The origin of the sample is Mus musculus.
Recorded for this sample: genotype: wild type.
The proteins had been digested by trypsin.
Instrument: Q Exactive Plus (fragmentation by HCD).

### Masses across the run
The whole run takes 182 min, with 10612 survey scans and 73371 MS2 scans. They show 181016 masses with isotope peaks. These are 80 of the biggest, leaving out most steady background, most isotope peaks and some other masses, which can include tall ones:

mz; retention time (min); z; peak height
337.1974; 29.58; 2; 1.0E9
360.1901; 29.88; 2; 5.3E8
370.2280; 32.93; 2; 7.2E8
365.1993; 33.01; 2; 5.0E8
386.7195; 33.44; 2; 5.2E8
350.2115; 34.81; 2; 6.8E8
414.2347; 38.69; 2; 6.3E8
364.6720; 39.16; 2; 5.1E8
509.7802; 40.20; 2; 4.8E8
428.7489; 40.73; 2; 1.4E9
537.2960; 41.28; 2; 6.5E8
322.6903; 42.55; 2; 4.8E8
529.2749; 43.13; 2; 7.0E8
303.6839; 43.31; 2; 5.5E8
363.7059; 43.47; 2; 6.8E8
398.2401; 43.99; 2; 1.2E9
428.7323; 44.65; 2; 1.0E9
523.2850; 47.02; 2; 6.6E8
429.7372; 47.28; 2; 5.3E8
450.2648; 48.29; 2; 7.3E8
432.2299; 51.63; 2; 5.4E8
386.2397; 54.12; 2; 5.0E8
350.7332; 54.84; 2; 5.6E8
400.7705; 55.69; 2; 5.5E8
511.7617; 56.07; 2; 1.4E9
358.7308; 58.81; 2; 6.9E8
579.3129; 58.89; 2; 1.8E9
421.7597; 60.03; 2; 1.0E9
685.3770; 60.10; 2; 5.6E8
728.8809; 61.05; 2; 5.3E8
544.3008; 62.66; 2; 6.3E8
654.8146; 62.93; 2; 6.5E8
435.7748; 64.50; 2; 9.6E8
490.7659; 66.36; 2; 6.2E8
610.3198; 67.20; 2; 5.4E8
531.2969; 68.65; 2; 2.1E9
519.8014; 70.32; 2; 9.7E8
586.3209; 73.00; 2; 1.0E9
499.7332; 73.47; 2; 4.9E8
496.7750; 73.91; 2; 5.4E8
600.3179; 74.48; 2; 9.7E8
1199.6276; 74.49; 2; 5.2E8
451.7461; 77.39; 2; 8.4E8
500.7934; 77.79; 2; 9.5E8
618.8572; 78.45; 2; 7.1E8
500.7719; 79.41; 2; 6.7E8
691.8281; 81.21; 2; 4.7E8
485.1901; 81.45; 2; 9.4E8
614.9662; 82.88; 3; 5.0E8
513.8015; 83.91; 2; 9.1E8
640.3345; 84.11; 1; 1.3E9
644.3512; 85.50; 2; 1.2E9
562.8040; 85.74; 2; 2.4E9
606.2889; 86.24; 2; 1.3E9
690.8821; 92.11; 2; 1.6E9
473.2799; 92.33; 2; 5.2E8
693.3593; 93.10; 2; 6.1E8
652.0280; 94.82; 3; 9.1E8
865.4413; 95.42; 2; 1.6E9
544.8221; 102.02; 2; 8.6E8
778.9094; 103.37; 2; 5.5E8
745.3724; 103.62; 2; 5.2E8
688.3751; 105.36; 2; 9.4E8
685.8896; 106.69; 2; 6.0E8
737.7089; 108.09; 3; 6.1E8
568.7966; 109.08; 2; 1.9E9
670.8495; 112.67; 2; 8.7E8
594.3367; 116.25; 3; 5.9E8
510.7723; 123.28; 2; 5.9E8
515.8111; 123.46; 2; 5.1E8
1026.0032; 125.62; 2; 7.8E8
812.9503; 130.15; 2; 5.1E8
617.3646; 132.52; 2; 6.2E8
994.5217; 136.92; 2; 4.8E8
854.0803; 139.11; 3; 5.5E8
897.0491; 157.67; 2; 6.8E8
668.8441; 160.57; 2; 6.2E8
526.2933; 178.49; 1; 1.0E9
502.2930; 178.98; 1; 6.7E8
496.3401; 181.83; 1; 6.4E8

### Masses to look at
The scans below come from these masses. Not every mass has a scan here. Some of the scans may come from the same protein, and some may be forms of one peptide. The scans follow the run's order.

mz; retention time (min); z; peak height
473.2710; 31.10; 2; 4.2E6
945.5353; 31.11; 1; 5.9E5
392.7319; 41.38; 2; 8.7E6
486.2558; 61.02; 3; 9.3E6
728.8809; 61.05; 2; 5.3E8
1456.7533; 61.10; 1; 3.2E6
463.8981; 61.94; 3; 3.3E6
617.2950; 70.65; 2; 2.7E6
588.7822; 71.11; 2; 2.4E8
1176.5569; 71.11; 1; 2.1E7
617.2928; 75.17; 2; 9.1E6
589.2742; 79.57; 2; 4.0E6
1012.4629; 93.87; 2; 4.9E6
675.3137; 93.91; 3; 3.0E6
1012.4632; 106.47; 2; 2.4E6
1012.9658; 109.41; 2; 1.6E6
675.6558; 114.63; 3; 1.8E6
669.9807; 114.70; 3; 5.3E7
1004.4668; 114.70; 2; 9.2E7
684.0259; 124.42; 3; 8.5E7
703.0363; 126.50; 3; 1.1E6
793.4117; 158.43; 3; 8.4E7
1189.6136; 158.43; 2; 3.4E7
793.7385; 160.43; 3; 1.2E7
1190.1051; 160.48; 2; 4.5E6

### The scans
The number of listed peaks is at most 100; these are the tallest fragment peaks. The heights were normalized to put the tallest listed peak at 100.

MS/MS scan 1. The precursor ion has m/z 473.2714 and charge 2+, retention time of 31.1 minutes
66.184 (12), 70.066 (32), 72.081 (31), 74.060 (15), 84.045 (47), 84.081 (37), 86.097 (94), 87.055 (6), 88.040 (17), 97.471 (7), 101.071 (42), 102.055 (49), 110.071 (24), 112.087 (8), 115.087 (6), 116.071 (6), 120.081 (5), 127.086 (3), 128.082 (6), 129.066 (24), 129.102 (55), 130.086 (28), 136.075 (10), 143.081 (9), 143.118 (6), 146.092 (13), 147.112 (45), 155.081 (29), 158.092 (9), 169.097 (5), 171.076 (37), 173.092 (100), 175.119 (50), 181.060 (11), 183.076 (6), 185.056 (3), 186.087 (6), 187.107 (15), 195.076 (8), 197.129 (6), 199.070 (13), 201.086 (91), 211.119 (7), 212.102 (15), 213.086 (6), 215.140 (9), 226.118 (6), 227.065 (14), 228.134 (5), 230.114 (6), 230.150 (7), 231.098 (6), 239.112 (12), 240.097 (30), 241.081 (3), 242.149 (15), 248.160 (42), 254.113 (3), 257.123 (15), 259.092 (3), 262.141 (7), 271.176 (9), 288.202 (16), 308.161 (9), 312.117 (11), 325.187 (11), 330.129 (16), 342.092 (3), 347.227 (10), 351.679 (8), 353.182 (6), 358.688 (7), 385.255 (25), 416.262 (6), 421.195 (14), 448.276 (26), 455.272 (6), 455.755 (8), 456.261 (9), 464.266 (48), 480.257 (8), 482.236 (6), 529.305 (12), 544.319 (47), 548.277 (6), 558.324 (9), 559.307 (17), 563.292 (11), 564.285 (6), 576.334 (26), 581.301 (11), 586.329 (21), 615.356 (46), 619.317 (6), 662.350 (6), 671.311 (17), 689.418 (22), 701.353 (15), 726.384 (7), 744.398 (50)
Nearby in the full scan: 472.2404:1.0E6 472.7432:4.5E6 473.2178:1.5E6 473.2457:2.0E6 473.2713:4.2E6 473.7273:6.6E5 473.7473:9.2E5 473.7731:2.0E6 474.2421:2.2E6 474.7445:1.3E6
Suggested sequence: QQIQTVTK
Certainty: 0.99
Identified fragments:
ion	m/z
imm(V)	72.081
imm(T)	74.060
imm(Q-17)	84.045
imm(K-17)	84.081
imm(L/I)	86.097
a1	101.071
y1-18	129.102
y1-17	130.086
y1	147.112
y2-18	230.150
b2-18	239.112
b2-17	240.097
y2	248.160
b2	257.123
y3	347.227
b3-17	353.182
y4	448.276
precursor-18^2	464.266
b4-18	480.257
y5-18	558.324
y5-17	559.307
y5	576.334
b5-18	581.301
y6	689.418

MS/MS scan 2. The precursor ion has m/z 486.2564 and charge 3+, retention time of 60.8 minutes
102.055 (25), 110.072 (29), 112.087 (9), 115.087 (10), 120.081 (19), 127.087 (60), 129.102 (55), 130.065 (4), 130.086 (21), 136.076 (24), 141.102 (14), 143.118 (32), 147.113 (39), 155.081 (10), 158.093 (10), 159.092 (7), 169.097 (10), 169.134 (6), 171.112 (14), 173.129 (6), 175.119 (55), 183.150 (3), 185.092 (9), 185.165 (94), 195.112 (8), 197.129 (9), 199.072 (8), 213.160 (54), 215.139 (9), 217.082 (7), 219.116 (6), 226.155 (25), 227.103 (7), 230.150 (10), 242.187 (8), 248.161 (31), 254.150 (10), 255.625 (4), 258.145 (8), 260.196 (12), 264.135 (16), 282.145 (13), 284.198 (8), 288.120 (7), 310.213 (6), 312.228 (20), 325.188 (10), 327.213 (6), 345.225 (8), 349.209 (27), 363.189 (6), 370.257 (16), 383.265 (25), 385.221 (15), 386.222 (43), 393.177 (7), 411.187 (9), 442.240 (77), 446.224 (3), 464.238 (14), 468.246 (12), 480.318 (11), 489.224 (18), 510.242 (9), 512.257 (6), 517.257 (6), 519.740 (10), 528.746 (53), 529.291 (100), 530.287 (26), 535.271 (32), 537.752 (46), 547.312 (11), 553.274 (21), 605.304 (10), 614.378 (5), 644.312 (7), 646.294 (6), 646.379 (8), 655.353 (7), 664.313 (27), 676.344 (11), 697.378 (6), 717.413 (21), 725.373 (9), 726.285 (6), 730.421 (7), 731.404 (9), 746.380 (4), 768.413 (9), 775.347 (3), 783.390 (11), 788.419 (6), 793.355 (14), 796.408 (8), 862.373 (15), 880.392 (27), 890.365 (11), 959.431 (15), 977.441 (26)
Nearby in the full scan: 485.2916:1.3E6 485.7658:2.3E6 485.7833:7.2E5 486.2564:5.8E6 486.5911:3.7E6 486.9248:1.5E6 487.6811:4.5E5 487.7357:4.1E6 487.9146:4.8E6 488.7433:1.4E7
Suggested sequence: VLVAPPSEEAN(deam)TTK
Certainty: 0.99
Identified fragments:
ion	m/z
imm(E)	102.055
y1-18	129.102
y1-17	130.086
y1	147.113
a2	185.165
b2	213.160
y2-18	230.150
y2	248.161
internal-PPS-18	264.135
internal-PPS	282.145
internal-LVA	284.198
internal-AN(deam)T	288.120
b3	312.228
y3	349.209
b4	383.265
internal-PPSE	411.187
y4-18	446.224
y4	464.238
b5	480.318
y9^2	489.224
y5-18	517.257
y10-18^2	528.746
y5	535.271
y10^2	537.752
y6	664.313
y7-18	775.347
y7	793.355
y8-18	862.373
y8	880.392
y9-18	959.431
y9	977.441

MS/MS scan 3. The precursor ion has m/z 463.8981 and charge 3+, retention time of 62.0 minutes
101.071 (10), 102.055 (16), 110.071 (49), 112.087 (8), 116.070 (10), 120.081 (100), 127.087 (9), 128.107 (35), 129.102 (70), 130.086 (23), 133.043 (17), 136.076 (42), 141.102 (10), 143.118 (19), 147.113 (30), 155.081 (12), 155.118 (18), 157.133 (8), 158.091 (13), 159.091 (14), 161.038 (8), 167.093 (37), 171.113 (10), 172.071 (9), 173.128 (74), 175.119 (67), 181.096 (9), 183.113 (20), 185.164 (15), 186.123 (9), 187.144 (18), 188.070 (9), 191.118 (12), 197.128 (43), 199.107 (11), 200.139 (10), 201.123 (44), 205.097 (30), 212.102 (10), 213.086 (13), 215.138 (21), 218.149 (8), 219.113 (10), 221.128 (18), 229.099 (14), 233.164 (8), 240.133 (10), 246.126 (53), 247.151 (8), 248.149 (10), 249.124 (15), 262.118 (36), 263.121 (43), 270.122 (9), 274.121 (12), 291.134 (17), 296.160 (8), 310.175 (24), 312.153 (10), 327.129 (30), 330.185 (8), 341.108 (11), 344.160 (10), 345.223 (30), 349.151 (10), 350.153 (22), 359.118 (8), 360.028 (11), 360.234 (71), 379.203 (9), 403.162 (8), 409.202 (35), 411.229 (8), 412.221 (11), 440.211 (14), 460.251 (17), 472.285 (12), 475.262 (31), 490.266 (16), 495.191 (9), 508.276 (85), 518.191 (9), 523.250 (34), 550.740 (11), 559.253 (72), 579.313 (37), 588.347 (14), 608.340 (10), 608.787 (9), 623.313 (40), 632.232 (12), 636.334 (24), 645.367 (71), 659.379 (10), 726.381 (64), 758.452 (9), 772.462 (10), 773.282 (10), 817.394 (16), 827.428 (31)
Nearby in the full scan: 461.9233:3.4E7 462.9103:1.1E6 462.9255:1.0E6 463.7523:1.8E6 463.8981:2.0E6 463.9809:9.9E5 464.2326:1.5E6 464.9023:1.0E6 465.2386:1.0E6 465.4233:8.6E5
Suggested sequence: C(cam)LEDNLGIDK(cam)R
Certainty: 0.75
Identified fragments:
ion	m/z
imm(E)	102.055
imm(R-17)	112.087
a1	133.043
y1-17	158.091
y1	175.119
a2	246.126
b2	274.121
y2	360.234
b3	403.162
y3	475.262
b4	518.191
y4	588.347
b5	632.232
y5	645.367
y6	758.452

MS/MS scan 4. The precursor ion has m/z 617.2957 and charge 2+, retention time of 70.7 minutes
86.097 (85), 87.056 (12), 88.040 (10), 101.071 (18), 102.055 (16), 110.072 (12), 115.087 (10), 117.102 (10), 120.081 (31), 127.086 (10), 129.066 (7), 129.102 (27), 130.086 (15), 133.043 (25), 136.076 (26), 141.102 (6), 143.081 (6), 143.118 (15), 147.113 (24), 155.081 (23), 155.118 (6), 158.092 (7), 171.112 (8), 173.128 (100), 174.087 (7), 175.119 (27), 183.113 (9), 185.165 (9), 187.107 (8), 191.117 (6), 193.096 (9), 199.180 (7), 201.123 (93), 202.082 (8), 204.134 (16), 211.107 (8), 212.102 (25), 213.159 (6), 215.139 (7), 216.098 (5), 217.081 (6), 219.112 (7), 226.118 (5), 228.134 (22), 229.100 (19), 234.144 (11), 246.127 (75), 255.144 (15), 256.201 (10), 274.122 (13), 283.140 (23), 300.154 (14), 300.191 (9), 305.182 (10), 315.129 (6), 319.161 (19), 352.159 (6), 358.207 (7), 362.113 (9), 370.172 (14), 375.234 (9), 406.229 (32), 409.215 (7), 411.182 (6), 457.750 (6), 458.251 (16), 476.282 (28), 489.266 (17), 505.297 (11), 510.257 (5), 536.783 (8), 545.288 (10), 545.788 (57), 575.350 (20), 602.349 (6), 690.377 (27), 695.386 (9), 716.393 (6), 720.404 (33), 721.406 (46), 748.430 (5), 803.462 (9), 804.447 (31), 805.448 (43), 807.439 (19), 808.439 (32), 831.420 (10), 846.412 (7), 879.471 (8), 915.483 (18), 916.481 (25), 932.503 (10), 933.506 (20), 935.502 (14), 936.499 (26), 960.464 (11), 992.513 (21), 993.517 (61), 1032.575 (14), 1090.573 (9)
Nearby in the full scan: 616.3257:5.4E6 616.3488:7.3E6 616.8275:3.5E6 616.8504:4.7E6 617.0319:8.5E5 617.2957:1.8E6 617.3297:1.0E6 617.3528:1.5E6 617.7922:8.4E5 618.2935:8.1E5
Suggested sequence: C(cam)LEDNLGID(cam)K
Certainty: 0.70
Identified fragments:
ion	m/z
imm(L/I)	86.097
imm(N)	87.056
imm(D)	88.040
imm(E)	102.055
y1-18	129.102
y1-17	130.086
a1	133.043
y1	147.113
a2	246.127
b2	274.122
y2	319.161
y4	489.266
y5	602.349
y6	716.393
y7	831.420
y8	960.464

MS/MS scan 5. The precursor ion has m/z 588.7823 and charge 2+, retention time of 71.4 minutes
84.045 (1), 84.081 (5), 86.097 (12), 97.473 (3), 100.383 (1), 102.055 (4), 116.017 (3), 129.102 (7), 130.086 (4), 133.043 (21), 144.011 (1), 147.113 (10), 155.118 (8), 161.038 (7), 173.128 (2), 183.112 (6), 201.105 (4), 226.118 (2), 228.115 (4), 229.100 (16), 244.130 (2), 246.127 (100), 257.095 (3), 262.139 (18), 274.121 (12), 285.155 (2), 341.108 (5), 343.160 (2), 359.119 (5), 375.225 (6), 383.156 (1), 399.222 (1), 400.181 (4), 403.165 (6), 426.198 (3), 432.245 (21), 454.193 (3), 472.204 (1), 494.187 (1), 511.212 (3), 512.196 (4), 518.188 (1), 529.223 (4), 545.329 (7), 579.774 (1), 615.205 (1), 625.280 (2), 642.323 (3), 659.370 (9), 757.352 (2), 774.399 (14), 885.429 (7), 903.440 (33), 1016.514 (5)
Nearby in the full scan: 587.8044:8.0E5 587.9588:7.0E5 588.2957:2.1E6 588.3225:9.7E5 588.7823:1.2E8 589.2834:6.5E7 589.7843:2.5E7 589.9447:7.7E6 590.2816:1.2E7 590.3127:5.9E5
Suggested sequence: C(cam)LEDNLGIDK
Certainty: 0.99
Identified fragments:
ion	m/z
imm(E-18)	84.045
imm(K-17)	84.081
imm(L/I)	86.097
imm(E)	102.055
y1-18	129.102
y1-17	130.086
a1	133.043
y1	147.113
y2-18	244.130
a2	246.127
y2	262.139
b2	274.121
internal-NLG	285.155
internal-EDN-18	341.108
internal-DNL	343.160
internal-EDN	359.119
y3	375.225
internal-LGID	399.222
internal-DNLG	400.181
b3	403.165
y4	432.245
internal-LEDN	472.204
b4	518.188
y5	545.329
precursor-18^2	579.774
b5-17	615.205
y6	659.370
y7	774.399
y8-18	885.429
y8	903.440
y9	1016.514

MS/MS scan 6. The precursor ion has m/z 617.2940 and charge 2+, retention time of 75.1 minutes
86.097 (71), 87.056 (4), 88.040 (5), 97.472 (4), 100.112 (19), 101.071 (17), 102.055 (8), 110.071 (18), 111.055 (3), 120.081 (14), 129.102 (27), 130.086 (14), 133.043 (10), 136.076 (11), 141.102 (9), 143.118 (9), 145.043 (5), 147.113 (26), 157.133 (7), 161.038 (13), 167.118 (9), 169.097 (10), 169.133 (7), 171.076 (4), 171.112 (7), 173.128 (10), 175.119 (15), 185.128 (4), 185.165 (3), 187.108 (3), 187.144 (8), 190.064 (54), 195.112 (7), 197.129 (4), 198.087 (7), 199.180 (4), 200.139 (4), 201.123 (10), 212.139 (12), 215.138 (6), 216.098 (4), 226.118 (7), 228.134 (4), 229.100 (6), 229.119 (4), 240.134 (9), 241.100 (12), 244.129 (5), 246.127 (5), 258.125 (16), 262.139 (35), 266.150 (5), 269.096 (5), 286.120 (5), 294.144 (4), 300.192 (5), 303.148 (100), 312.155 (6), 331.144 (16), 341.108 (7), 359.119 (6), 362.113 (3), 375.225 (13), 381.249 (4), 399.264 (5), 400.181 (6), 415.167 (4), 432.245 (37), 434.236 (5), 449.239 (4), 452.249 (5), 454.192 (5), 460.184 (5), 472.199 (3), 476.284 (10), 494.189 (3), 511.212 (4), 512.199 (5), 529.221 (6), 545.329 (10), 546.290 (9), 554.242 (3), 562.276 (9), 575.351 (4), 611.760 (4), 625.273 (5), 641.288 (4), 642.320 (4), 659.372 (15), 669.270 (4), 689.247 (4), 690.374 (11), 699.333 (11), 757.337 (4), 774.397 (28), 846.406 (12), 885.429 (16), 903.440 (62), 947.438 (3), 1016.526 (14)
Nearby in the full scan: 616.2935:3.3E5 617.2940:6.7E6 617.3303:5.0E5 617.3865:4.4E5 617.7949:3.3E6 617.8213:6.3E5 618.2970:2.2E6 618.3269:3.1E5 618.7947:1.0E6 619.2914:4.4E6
Relative to scan 5, the neutral mass is about 57.02 Da heavier. Shared peaks include scan 5's y2, y3, y4, y5, y6, y7, y8 and y9. Shifted by that mass: that scan's b2 to 331.144, b3 to 460.184.
Suggested sequence: (cam)-C(cam)LEDNLGIDK
Certainty: 0.75
Identified fragments:
ion	m/z
imm(L/I)	86.097
imm(N)	87.056
imm(D)	88.040
imm(E)	102.055
y1-18	129.102
y1-17	130.086
imm(C(cam))	133.043
internal-LG-28	143.118
y1	147.113
internal-LG	171.112
a1	190.064
internal-NL-28	200.139
internal-ID-28	201.123
internal-NL	228.134
internal-ID	229.119
y2-18	244.129
y2	262.139
a2	303.148
b2	331.144
internal-EDN-18	341.108
internal-EDN	359.119
y3	375.225
internal-DNLG	400.181
y4	432.245
b3	460.184
internal-LEDN	472.199
y5	545.329
y6	659.372
y7	774.397
y8-18	885.429
y8	903.440
y9	1016.526

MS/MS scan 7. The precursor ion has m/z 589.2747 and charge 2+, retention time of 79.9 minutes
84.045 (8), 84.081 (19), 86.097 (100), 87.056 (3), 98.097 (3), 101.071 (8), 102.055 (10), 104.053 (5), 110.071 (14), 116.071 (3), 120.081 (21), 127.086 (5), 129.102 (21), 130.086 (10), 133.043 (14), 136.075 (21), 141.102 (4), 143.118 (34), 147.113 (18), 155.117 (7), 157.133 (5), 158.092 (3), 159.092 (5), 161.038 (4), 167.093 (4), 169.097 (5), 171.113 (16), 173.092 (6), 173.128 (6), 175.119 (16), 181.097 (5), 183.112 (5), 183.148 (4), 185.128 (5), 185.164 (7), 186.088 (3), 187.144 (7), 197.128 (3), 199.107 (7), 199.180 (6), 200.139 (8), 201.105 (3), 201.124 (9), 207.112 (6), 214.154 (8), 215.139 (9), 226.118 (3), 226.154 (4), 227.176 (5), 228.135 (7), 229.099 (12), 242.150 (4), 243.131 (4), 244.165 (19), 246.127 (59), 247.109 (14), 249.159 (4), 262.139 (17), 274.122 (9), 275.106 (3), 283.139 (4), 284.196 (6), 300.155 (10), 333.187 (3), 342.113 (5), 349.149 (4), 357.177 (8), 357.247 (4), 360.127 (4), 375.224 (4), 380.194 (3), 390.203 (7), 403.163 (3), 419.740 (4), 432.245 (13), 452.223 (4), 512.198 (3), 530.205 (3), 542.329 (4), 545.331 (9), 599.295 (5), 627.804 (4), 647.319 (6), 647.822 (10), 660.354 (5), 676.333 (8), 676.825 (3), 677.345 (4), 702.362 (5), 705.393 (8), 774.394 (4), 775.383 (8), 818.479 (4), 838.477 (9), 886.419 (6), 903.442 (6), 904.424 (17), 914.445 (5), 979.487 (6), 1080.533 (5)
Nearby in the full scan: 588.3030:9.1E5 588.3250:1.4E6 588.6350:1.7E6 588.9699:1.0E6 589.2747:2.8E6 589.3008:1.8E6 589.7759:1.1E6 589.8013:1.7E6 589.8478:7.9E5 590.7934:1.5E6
Relative to scan 5, the neutral mass is about 0.98 Da heavier. Shared peaks include scan 5's b2, b3, y1, y2, y3, y4 and y5. Moved by the same mass: scan 5's y6 to 660.354, y7 to 775.383, y8 to 904.424.
Suggested sequence: C(cam)LEDN(deam)LGIDK
Certainty: 0.99
Identified fragments:
ion	m/z
imm(E-18)	84.045
imm(K-17)	84.081
imm(L/I)	86.097
imm(E)	102.055
y1-18	129.102
y1-17	130.086
a1	133.043
y1	147.113
a2	246.127
y2	262.139
b2	274.122
internal-LGI	284.196
y3	375.224
b3	403.163
y4	432.245
y5	545.331
y6	660.354
y7	775.383
y8-18	886.419
y8	904.424

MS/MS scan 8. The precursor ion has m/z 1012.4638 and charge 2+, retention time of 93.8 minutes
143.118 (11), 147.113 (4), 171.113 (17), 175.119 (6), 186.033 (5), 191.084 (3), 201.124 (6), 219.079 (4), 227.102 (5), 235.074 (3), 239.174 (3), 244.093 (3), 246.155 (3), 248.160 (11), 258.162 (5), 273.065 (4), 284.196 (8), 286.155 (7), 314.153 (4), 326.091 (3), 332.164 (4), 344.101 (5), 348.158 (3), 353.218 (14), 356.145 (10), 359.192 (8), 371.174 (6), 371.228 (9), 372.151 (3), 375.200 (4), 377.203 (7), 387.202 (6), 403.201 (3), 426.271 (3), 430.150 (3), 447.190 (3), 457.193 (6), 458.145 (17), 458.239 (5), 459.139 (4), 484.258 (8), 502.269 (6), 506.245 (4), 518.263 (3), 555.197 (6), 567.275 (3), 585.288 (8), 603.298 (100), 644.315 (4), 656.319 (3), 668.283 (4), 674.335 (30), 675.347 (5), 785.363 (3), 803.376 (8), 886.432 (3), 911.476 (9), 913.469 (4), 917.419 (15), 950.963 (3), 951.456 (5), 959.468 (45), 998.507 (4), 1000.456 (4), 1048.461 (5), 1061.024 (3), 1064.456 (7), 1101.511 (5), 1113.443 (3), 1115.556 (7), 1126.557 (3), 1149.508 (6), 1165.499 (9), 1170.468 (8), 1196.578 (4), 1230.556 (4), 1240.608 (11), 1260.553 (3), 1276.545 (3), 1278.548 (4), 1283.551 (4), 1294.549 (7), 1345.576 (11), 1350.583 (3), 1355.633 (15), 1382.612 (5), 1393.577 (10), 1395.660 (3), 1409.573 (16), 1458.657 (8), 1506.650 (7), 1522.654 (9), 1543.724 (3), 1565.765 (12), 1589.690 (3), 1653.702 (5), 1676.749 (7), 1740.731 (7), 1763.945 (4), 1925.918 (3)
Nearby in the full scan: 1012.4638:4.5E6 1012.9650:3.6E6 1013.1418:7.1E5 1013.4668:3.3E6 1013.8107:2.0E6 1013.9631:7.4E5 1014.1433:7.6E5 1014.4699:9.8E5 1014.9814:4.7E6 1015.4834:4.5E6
Suggested sequence: AVISMLN(deam)ETM(ox)NEAPEETK
Certainty: 0.99
Identified fragments:
ion	m/z
a2	143.118
y1	147.113
b2	171.113
internal-SM-28	191.084
internal-IS	201.124
internal-SM	219.079
internal-PE	227.102
internal-NE	244.093
y2	248.160
b3	284.196
internal-ISM-18	314.153
internal-ISM	332.164
b4-18	353.218
internal-PEE	356.145
y3-18	359.192
b4	371.228
y3	377.203
internal-SMLN(deam)	447.190
internal-PEET	457.193
b5-18	484.258
b5	502.269
y4	506.245
y5-18	585.288
y5	603.298
y6-18	656.319
y6	674.335
y7-18	785.363
y7	803.376
y8	917.419
y9-64	1000.456
y9	1064.456
y10-64	1101.511
y10	1165.499
y11-64	1230.556
y11-18	1276.545
y11	1294.549
y12-64	1345.576
b12	1350.583
y12	1409.573
y13-64	1458.657
y13	1522.654
y14-64	1589.690
y14	1653.702
y15	1740.731

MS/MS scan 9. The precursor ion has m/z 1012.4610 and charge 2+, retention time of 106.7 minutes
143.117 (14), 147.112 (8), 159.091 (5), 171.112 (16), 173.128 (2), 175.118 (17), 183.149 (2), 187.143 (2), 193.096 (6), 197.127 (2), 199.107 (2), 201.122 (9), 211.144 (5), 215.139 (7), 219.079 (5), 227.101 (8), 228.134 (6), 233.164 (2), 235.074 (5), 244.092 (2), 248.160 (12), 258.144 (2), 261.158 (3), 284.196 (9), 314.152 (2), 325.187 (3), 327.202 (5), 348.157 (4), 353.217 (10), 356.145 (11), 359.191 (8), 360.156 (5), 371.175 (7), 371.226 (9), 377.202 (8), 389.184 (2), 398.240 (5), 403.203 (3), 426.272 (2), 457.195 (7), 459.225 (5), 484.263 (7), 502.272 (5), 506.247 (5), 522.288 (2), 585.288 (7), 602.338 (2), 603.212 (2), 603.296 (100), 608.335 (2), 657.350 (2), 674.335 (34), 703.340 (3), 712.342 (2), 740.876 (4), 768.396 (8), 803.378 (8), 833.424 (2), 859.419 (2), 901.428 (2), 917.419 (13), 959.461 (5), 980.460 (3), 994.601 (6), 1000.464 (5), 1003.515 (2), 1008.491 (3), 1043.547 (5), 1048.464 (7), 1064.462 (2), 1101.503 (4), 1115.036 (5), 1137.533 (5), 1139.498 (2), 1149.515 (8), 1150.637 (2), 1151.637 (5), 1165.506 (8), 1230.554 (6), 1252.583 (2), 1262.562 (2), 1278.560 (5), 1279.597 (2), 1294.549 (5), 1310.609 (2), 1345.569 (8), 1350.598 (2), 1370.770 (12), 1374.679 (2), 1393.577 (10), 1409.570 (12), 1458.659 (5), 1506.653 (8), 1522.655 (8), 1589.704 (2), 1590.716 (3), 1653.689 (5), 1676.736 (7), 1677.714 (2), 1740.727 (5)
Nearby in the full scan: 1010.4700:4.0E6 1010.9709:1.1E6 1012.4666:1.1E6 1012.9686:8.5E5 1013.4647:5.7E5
Same precursor as scan 8, but 13 min later. Shared peaks include that scan's y8, y9, y10, y11, y12, y13, y14 and y15.
Suggested sequence: AVISMLN(deam)ETM(ox)NEAPEETK
Certainty: 0.99
Identified fragments:
ion	m/z
a2	143.117
y1	147.112
b2	171.112
internal-IS-28	173.128
internal-PE-28	199.107
internal-IS	201.122
internal-SM	219.079
internal-PE	227.101
internal-NE	244.092
y2	248.160
b3	284.196
b4-18	353.217
internal-PEE	356.145
y3-18	359.191
internal-MLN(deam)	360.156
b4	371.226
y3	377.202
internal-PEET	457.195
b5-18	484.263
b5	502.272
y4	506.247
y5-18	585.288
y5	603.296
y6	674.335
y7	803.378
b8	859.419
y8	917.419
precursor-64^2	980.460
y9	1064.462
y10-64	1101.503
y10	1165.506
y11	1294.549
y12-64	1345.569
b12	1350.598
y12	1409.570
y13-64	1458.659
y13	1522.655
y14-64	1589.704
y14-64 isotope	1590.716
y14	1653.689
y15-64	1676.736
y15	1740.727

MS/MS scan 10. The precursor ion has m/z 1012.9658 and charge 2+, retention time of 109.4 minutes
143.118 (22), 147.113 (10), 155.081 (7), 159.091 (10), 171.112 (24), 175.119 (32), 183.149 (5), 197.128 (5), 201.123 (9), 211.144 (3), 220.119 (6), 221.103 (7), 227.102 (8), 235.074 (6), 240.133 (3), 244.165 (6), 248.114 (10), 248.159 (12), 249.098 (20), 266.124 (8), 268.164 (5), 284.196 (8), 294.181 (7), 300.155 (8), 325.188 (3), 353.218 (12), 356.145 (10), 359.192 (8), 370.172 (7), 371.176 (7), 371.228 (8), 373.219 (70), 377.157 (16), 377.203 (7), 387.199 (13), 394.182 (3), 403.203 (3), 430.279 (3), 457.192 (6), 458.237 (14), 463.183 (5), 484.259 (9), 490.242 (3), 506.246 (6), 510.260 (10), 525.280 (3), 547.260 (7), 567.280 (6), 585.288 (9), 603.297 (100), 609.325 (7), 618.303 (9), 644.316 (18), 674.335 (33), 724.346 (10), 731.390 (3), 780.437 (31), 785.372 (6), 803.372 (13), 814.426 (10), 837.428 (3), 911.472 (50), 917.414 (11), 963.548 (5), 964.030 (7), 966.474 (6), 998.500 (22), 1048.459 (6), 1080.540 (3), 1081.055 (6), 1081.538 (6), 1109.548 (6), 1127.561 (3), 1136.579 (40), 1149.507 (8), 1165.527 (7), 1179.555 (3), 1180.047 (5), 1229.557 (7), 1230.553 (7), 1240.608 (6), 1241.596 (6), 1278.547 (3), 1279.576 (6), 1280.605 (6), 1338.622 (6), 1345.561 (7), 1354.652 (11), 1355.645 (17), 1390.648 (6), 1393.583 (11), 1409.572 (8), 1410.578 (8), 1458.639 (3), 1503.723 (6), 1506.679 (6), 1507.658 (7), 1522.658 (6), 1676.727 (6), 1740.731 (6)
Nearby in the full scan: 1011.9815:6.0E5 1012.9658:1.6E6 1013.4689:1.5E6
Suggested sequence: AVISM(ox)LN(deam)ETMNEAPEETK as its M+1 isotope
Certainty: 0.90
Identified fragments:
ion	m/z
a2	143.118
y1	147.113
b2	171.112
y2	248.159
b3	284.196
b4-18	353.218
internal-PEE	356.145
y3-18	359.192
b4	371.228
y3	377.203
internal-PEET	457.192
internal-SM(ox)LN(deam)	463.183
y4	506.246
y5-18	585.288
y5	603.297
y6	674.335
y7-18	785.372
y7	803.372
y8	917.414
y9	1048.459
y10	1149.507
y11	1278.547
y12	1393.583
y15-64	1676.727
y15	1740.731

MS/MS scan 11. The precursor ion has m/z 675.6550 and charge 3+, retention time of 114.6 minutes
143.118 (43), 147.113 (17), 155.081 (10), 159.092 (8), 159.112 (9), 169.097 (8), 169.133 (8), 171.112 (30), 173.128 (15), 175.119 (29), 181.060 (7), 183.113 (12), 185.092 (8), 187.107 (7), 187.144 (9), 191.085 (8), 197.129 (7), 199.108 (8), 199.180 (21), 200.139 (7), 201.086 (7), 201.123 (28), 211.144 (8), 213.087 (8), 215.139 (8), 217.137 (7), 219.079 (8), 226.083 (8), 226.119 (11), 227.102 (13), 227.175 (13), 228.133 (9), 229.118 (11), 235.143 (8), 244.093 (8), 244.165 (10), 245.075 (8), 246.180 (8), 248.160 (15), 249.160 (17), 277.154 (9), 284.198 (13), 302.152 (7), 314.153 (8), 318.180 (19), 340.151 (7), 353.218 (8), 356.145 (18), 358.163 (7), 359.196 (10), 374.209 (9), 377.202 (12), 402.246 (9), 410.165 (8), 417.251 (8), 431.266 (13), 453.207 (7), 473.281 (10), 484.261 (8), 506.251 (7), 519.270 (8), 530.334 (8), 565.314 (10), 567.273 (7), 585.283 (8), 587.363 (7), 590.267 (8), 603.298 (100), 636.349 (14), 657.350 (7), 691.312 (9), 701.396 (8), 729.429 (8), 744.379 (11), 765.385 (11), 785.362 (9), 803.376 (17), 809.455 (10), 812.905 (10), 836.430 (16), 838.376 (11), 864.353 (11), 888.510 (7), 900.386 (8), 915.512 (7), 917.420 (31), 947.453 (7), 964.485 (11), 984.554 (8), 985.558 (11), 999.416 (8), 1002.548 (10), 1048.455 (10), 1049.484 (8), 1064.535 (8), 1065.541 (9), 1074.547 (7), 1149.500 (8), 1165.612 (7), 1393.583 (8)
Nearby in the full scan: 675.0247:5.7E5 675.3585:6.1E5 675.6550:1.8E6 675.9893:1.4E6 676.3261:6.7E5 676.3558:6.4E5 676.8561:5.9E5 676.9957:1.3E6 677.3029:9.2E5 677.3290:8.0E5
Suggested sequence: AVISM(ox)LNETMNEAPEETK as its M+2 isotope
Certainty: 0.80
Other contenders: AVISMLNETM(ox)NEAPEETK as its M+2 isotope (0.15)
The peaks do not settle the modification site.
Identified fragments for the first candidate:
ion	m/z
a2	143.118
y1	147.113
b2	171.112
y2	248.160
b3	284.198
y5^2	302.152
b4-18	353.218
internal-PEE	356.145
y3-18	359.196
y3	377.202
y5-18	585.283
y5	603.298
y7-18	785.362
y7	803.376
y8-17	900.386
y8	917.420
y9	1048.455
y10	1149.500

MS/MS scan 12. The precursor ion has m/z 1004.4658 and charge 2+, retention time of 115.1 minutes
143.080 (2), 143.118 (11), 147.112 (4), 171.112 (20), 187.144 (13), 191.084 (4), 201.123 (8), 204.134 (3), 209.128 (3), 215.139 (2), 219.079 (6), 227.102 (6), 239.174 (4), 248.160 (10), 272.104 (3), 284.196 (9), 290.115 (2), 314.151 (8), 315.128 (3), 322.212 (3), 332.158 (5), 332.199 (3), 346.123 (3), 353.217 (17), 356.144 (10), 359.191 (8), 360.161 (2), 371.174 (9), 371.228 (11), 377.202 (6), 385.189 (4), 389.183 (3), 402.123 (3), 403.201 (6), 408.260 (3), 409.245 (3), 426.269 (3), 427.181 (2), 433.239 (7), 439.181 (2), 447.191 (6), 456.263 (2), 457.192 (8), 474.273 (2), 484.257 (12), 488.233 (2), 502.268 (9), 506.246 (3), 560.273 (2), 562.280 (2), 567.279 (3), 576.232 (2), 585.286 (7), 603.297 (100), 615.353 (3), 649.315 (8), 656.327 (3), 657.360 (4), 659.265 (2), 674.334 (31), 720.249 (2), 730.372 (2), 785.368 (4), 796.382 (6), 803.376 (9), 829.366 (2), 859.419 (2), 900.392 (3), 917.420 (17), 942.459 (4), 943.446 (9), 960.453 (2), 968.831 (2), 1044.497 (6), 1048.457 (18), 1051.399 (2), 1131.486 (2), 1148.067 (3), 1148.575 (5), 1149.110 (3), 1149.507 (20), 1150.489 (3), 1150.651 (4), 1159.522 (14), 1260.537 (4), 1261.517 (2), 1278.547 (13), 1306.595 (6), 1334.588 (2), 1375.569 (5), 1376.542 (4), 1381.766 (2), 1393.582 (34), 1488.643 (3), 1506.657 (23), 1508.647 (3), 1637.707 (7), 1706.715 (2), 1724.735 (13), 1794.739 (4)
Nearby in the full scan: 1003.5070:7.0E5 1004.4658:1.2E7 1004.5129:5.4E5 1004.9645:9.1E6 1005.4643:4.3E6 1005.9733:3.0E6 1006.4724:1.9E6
Relative to scan 9, this peptide measures about 15.99 Da lighter. Shared peaks include scan 9's y1, y2, y3, y4, y5, y6, y7 and y8. Shifted by that mass: scan 9's b12 to 1334.588, y9 to 1048.457, y10 to 1149.507, y11 to 1278.547, y12 to 1393.582.
Suggested sequence: AVISMLN(deam)ETMNEAPEETK
Certainty: 0.99
Identified fragments:
ion	m/z
a2	143.118
y1	147.112
b2	171.112
internal-SM-28	191.084
internal-IS	201.123
internal-SM	219.079
internal-PE	227.102
y2	248.160
b3	284.196
internal-NEA	315.128
internal-N(deam)ET	346.123
b4-18	353.217
internal-PEE	356.144
y3-18	359.191
internal-MLN(deam)	360.161
b4	371.228
y3	377.202
internal-EAPE	427.181
internal-SMLN(deam)	447.191
internal-PEET	457.192
a5	474.273
b5-18	484.257
y4-18	488.233
b5	502.268
y4	506.246
y5-18	585.286
y5	603.297
b6	615.353
y6-18	656.327
y6	674.334
b7	730.372
y7-18	785.368
y7	803.376
b8	859.419
y8-17	900.392
y8	917.420
b9-18	942.459
b9-17	943.446
y9	1048.457
y10-18	1131.486
y10	1149.507
y11-18	1260.537
y11-17	1261.517
y11	1278.547
a12	1306.595
b12	1334.588
y12-18	1375.569
y12-17	1376.542
y12	1393.582
y13-18	1488.643
y13	1506.657
y14	1637.707
y15-18	1706.715
y15	1724.735

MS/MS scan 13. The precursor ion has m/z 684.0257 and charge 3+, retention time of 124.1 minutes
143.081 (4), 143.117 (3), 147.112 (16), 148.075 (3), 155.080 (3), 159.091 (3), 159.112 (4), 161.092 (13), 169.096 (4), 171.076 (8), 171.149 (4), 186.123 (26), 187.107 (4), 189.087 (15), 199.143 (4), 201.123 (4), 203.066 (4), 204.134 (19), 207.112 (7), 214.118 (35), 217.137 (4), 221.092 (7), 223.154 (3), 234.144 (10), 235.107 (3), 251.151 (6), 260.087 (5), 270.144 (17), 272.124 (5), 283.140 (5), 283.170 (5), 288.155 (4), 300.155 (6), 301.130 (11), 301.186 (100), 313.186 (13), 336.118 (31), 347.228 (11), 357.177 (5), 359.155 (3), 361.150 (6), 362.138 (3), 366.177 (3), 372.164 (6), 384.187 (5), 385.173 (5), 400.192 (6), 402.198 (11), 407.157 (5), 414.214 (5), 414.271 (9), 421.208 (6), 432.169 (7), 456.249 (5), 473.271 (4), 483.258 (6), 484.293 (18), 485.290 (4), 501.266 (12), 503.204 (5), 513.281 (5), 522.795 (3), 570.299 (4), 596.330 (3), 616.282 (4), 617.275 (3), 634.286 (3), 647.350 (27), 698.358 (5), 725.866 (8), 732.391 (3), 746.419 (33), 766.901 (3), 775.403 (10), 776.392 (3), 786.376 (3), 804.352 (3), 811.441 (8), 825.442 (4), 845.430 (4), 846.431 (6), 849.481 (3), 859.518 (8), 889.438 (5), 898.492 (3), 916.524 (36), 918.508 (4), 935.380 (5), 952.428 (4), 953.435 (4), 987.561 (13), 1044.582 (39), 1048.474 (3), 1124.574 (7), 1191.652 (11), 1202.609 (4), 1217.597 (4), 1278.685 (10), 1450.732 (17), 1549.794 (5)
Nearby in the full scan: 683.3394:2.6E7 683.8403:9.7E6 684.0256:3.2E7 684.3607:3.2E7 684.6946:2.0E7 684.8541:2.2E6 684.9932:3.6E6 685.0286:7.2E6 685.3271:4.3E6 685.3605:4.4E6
Suggested sequence: TSVNVVGDSFGAGIVYHLSK
Certainty: 0.99
Identified fragments:
ion	m/z
y1	147.112
internal-SV-28	159.112
a2	161.092
internal-SV-18	169.096
b2-18	171.076
internal-VV-28	171.149
internal-VN-28	186.123
internal-SV	187.107
b2	189.087
internal-VV	199.143
internal-LS	201.123
internal-DS	203.066
internal-SF-28	207.112
internal-VN	214.118
internal-HL-28	223.154
y2	234.144
internal-SF	235.107
internal-HL	251.151
internal-GDS	260.087
b3-18	270.144
internal-VGD	272.124
b3	288.155
internal-YH	301.130
internal-VNV	313.186
y3	347.228
internal-VGDS	359.155
b4-18	384.187
b4-17	385.173
b4	402.198
internal-GDSF	407.157
internal-YHL	414.214
a5	473.271
b5-18	483.258
b5	501.266
internal-IVYH	513.281
y10^2	522.795
y11^2	596.330
y5	647.350
y14^2	725.866
y6	746.419
y15^2	775.403
y8	916.524
y9	987.561
y10	1044.582
y11	1191.652
y12	1278.685
y14	1450.732
y15	1549.794

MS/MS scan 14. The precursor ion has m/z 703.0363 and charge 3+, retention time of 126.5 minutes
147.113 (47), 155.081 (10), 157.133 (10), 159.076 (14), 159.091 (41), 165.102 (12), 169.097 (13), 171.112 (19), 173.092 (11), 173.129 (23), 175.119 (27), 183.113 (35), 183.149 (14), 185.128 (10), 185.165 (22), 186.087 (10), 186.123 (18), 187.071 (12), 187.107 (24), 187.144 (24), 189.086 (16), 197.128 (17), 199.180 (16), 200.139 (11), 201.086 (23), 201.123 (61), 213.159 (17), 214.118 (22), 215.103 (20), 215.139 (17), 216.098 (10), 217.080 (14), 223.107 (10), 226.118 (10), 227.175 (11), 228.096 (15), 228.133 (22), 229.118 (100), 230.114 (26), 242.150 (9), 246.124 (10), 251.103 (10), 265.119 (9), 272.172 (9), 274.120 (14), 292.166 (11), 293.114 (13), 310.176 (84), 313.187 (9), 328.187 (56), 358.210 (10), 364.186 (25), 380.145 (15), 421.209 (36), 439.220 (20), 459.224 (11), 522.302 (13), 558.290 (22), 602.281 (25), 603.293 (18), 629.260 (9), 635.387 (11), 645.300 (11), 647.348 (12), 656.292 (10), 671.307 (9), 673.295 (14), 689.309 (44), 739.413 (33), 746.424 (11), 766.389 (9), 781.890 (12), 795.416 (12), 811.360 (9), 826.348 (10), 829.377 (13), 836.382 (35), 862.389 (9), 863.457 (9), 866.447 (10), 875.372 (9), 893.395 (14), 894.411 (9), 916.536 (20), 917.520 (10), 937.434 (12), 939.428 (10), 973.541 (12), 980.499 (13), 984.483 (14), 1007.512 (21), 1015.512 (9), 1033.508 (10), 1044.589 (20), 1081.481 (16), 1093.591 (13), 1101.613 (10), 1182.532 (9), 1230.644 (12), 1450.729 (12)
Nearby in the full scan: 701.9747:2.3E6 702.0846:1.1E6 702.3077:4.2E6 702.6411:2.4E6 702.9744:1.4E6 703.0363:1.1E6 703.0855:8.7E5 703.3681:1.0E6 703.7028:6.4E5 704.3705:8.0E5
Suggested sequence: (cam)-TSVNVVGDSFGAGIVYHLSK
Certainty: 0.40
Identified fragments:
ion	m/z
y1	147.113
b1	159.076
b2-18	228.096
b4	459.224
b5	558.290
y5	647.348
y6	746.424
y15-18^2	766.389
y8	916.536
y10	1044.589
y14	1450.729

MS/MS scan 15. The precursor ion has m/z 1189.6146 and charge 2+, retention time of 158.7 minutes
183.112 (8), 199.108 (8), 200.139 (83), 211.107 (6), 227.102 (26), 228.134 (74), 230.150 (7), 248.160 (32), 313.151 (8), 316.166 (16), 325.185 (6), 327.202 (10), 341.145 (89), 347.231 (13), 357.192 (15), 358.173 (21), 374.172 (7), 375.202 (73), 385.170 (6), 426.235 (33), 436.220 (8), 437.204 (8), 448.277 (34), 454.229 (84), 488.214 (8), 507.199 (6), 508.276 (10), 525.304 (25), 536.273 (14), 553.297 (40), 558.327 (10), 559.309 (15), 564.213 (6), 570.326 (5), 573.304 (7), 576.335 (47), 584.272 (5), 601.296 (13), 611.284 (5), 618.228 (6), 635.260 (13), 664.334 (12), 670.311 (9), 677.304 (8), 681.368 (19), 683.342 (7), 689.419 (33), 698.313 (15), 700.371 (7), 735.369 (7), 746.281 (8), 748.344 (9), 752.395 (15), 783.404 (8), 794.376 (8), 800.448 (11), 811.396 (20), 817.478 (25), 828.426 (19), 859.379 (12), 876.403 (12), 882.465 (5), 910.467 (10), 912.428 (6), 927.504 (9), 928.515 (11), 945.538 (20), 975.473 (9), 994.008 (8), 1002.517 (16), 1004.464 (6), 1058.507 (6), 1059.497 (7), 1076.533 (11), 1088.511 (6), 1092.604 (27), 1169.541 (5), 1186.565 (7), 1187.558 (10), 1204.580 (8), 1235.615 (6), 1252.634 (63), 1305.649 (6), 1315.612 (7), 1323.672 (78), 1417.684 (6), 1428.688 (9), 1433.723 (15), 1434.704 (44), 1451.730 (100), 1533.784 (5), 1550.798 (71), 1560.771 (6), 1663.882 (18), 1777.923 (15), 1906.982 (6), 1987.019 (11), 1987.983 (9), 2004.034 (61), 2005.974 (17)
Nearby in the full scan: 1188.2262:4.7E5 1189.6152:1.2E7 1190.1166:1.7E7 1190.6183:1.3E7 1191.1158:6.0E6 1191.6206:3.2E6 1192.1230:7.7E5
Relative to scan 1, the neutral mass is about 1432.69 Da heavier. Recurring here: that scan's y2, y3, y4, y5 and y6.
Suggested sequence: NLFPENLVQAC(cam)FQQIQTVTK
Certainty: 0.99
Identified fragments:
ion	m/z
internal-PE-28	199.108
a2	200.139
b2-17	211.107
internal-PE	227.102
b2	228.134
y2-18	230.150
y2	248.160
internal-NLV	327.202
internal-PEN	341.145
y3	347.231
b3-18	357.192
b3-17	358.173
internal-FPE	374.172
b3	375.202
y4	448.277
internal-PENL	454.229
internal-FPEN	488.214
internal-QAC(cam)F	507.199
internal-PENLV	553.297
y5-18	558.327
y5-17	559.309
a5	573.304
y5	576.335
b5-17	584.272
b5	601.296
y6	689.419
b6-17	698.313
y7-17	800.448
b7-17	811.396
y7	817.478
b7	828.426
b8-17	910.467
y8-17	928.515
y8	945.538
y17-17^2	994.008
y17^2	1002.517
y9	1092.604
y10-17	1235.615
y10	1252.634
y11-18	1305.649
y11	1323.672
y12-18	1433.723
y12-17	1434.704
y12	1451.730
y13-17	1533.784
y13	1550.798
y14	1663.882
y15	1777.923
y16	1906.982
y17	2004.034

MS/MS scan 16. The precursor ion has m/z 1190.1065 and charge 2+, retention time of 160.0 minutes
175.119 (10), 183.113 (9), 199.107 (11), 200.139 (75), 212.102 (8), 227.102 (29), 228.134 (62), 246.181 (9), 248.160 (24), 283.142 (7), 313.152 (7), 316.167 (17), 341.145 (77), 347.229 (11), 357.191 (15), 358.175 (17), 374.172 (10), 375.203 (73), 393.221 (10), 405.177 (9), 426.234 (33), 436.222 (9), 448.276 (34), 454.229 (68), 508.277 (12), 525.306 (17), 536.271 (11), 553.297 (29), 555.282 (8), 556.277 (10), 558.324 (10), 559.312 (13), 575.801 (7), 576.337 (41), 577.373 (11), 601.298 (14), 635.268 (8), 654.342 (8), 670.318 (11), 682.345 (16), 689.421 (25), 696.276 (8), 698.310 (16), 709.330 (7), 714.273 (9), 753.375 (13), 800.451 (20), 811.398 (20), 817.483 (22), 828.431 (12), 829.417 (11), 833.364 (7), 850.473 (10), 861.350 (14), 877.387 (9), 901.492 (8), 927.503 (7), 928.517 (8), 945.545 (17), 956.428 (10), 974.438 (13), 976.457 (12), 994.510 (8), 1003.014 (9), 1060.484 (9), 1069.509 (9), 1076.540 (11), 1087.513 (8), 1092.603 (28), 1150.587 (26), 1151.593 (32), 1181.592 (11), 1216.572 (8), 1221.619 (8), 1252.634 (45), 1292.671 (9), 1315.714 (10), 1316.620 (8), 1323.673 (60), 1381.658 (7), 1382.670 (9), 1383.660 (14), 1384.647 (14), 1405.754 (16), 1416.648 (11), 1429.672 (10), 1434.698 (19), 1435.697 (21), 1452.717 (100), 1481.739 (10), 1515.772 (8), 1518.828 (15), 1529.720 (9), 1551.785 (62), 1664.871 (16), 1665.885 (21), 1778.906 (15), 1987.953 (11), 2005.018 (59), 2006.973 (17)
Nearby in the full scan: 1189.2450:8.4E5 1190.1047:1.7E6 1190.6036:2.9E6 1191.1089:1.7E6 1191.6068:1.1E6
Against scan 15, the neutral mass is about 0.98 Da heavier. The peaks in common include scan 15's y4, y5, y6, y7, y8, y9, y10 and y11. Moved by the same mass: scan 15's y12 to 1452.717, y13 to 1551.785, y14 to 1664.871, y15 to 1778.906, y17 to 2005.018.
Suggested sequence: NLFPENLVQ(deam)AC(cam)FQQIQTVTK
Certainty: 0.99
Identified fragments:
ion	m/z
internal-PE-28	199.107
a2	200.139
internal-PE	227.102
b2	228.134
y2	248.160
internal-PEN	341.145
y3	347.229
b3-18	357.191
b3-17	358.175
internal-FPE	374.172
b3	375.203
y4	448.276
internal-PENL	454.229
internal-PENLV	553.297
y5-18	558.324
y5-17	559.312
y5	576.337
b5	601.298
internal-PENLVQ(deam)	682.345
y6	689.421
b6-17	698.310
y7-17	800.451
b7-17	811.398
y7	817.483
b7	828.431
b8	927.503
y8-17	928.517
y8	945.545
y17^2	1003.014
y18^2	1076.540
y9	1092.603
precursor-17^2	1181.592
y10	1252.634
y11	1323.673
b12-18	1416.648
y12-17	1435.697
y12	1452.717
y13	1551.785
y14	1664.871
y14 isotope	1665.885
y15	1778.906
y17	2005.018

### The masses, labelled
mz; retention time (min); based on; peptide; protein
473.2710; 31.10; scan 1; QQIQTVTK; Slc1a2
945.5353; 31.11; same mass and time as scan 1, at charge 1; QQIQTVTK; Slc1a2
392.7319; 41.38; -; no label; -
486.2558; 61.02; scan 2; VLVAPPSEEAN(deam)TTK; Slc1a2
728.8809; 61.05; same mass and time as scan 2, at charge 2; VLVAPPSEEAN(deam)TTK; Slc1a2
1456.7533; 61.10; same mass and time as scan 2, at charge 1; VLVAPPSEEAN(deam)TTK; Slc1a2
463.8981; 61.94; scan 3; C(cam)LEDNLGIDK(cam)R (uncertain); Slc1a2, if the peptide is right
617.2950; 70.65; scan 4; C(cam)LEDNLGID(cam)K (uncertain); Slc1a2, if the peptide is right
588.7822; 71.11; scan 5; C(cam)LEDNLGIDK; Slc1a2
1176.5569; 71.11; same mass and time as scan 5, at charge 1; C(cam)LEDNLGIDK; Slc1a2
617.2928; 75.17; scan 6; (cam)-C(cam)LEDNLGIDK (uncertain); Slc1a2, if the peptide is right
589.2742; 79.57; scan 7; C(cam)LEDN(deam)LGIDK; Slc1a2
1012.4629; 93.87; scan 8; AVISMLN(deam)ETM(ox)NEAPEETK; Slc1a2
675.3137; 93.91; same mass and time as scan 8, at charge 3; AVISMLN(deam)ETM(ox)NEAPEETK; Slc1a2
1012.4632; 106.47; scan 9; AVISMLN(deam)ETM(ox)NEAPEETK; Slc1a2
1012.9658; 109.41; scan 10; AVISM(ox)LN(deam)ETMNEAPEETK as its M+1 isotope; Slc1a2
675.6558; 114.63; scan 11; AVISM(ox)LNETMNEAPEETK as its M+2 isotope (site uncertain); Slc1a2
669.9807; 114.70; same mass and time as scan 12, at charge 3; AVISMLN(deam)ETMNEAPEETK; Slc1a2
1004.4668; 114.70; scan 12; AVISMLN(deam)ETMNEAPEETK; Slc1a2
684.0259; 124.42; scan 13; TSVNVVGDSFGAGIVYHLSK; Slc1a2
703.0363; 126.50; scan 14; (cam)-TSVNVVGDSFGAGIVYHLSK (only a guess); Slc1a2, if the peptide is right
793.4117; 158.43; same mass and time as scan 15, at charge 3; NLFPENLVQAC(cam)FQQIQTVTK; Slc1a2
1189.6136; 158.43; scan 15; NLFPENLVQAC(cam)FQQIQTVTK; Slc1a2
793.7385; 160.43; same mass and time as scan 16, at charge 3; NLFPENLVQ(deam)AC(cam)FQQIQTVTK; Slc1a2
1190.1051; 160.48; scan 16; NLFPENLVQ(deam)AC(cam)FQQIQTVTK; Slc1a2

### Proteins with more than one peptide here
- Scans 1, 2, 5, 7, 8, 9, 10, 11, 12, 13, 15 and 16: 6 peptides of Excitatory amino acid transporter 2 (Slc1a2, P43006). These scans cover residues 174-193, 195-226, 373-382 and 478-497 of its 572 residues. Scans 3, 4, 6 and 14 may belong here too.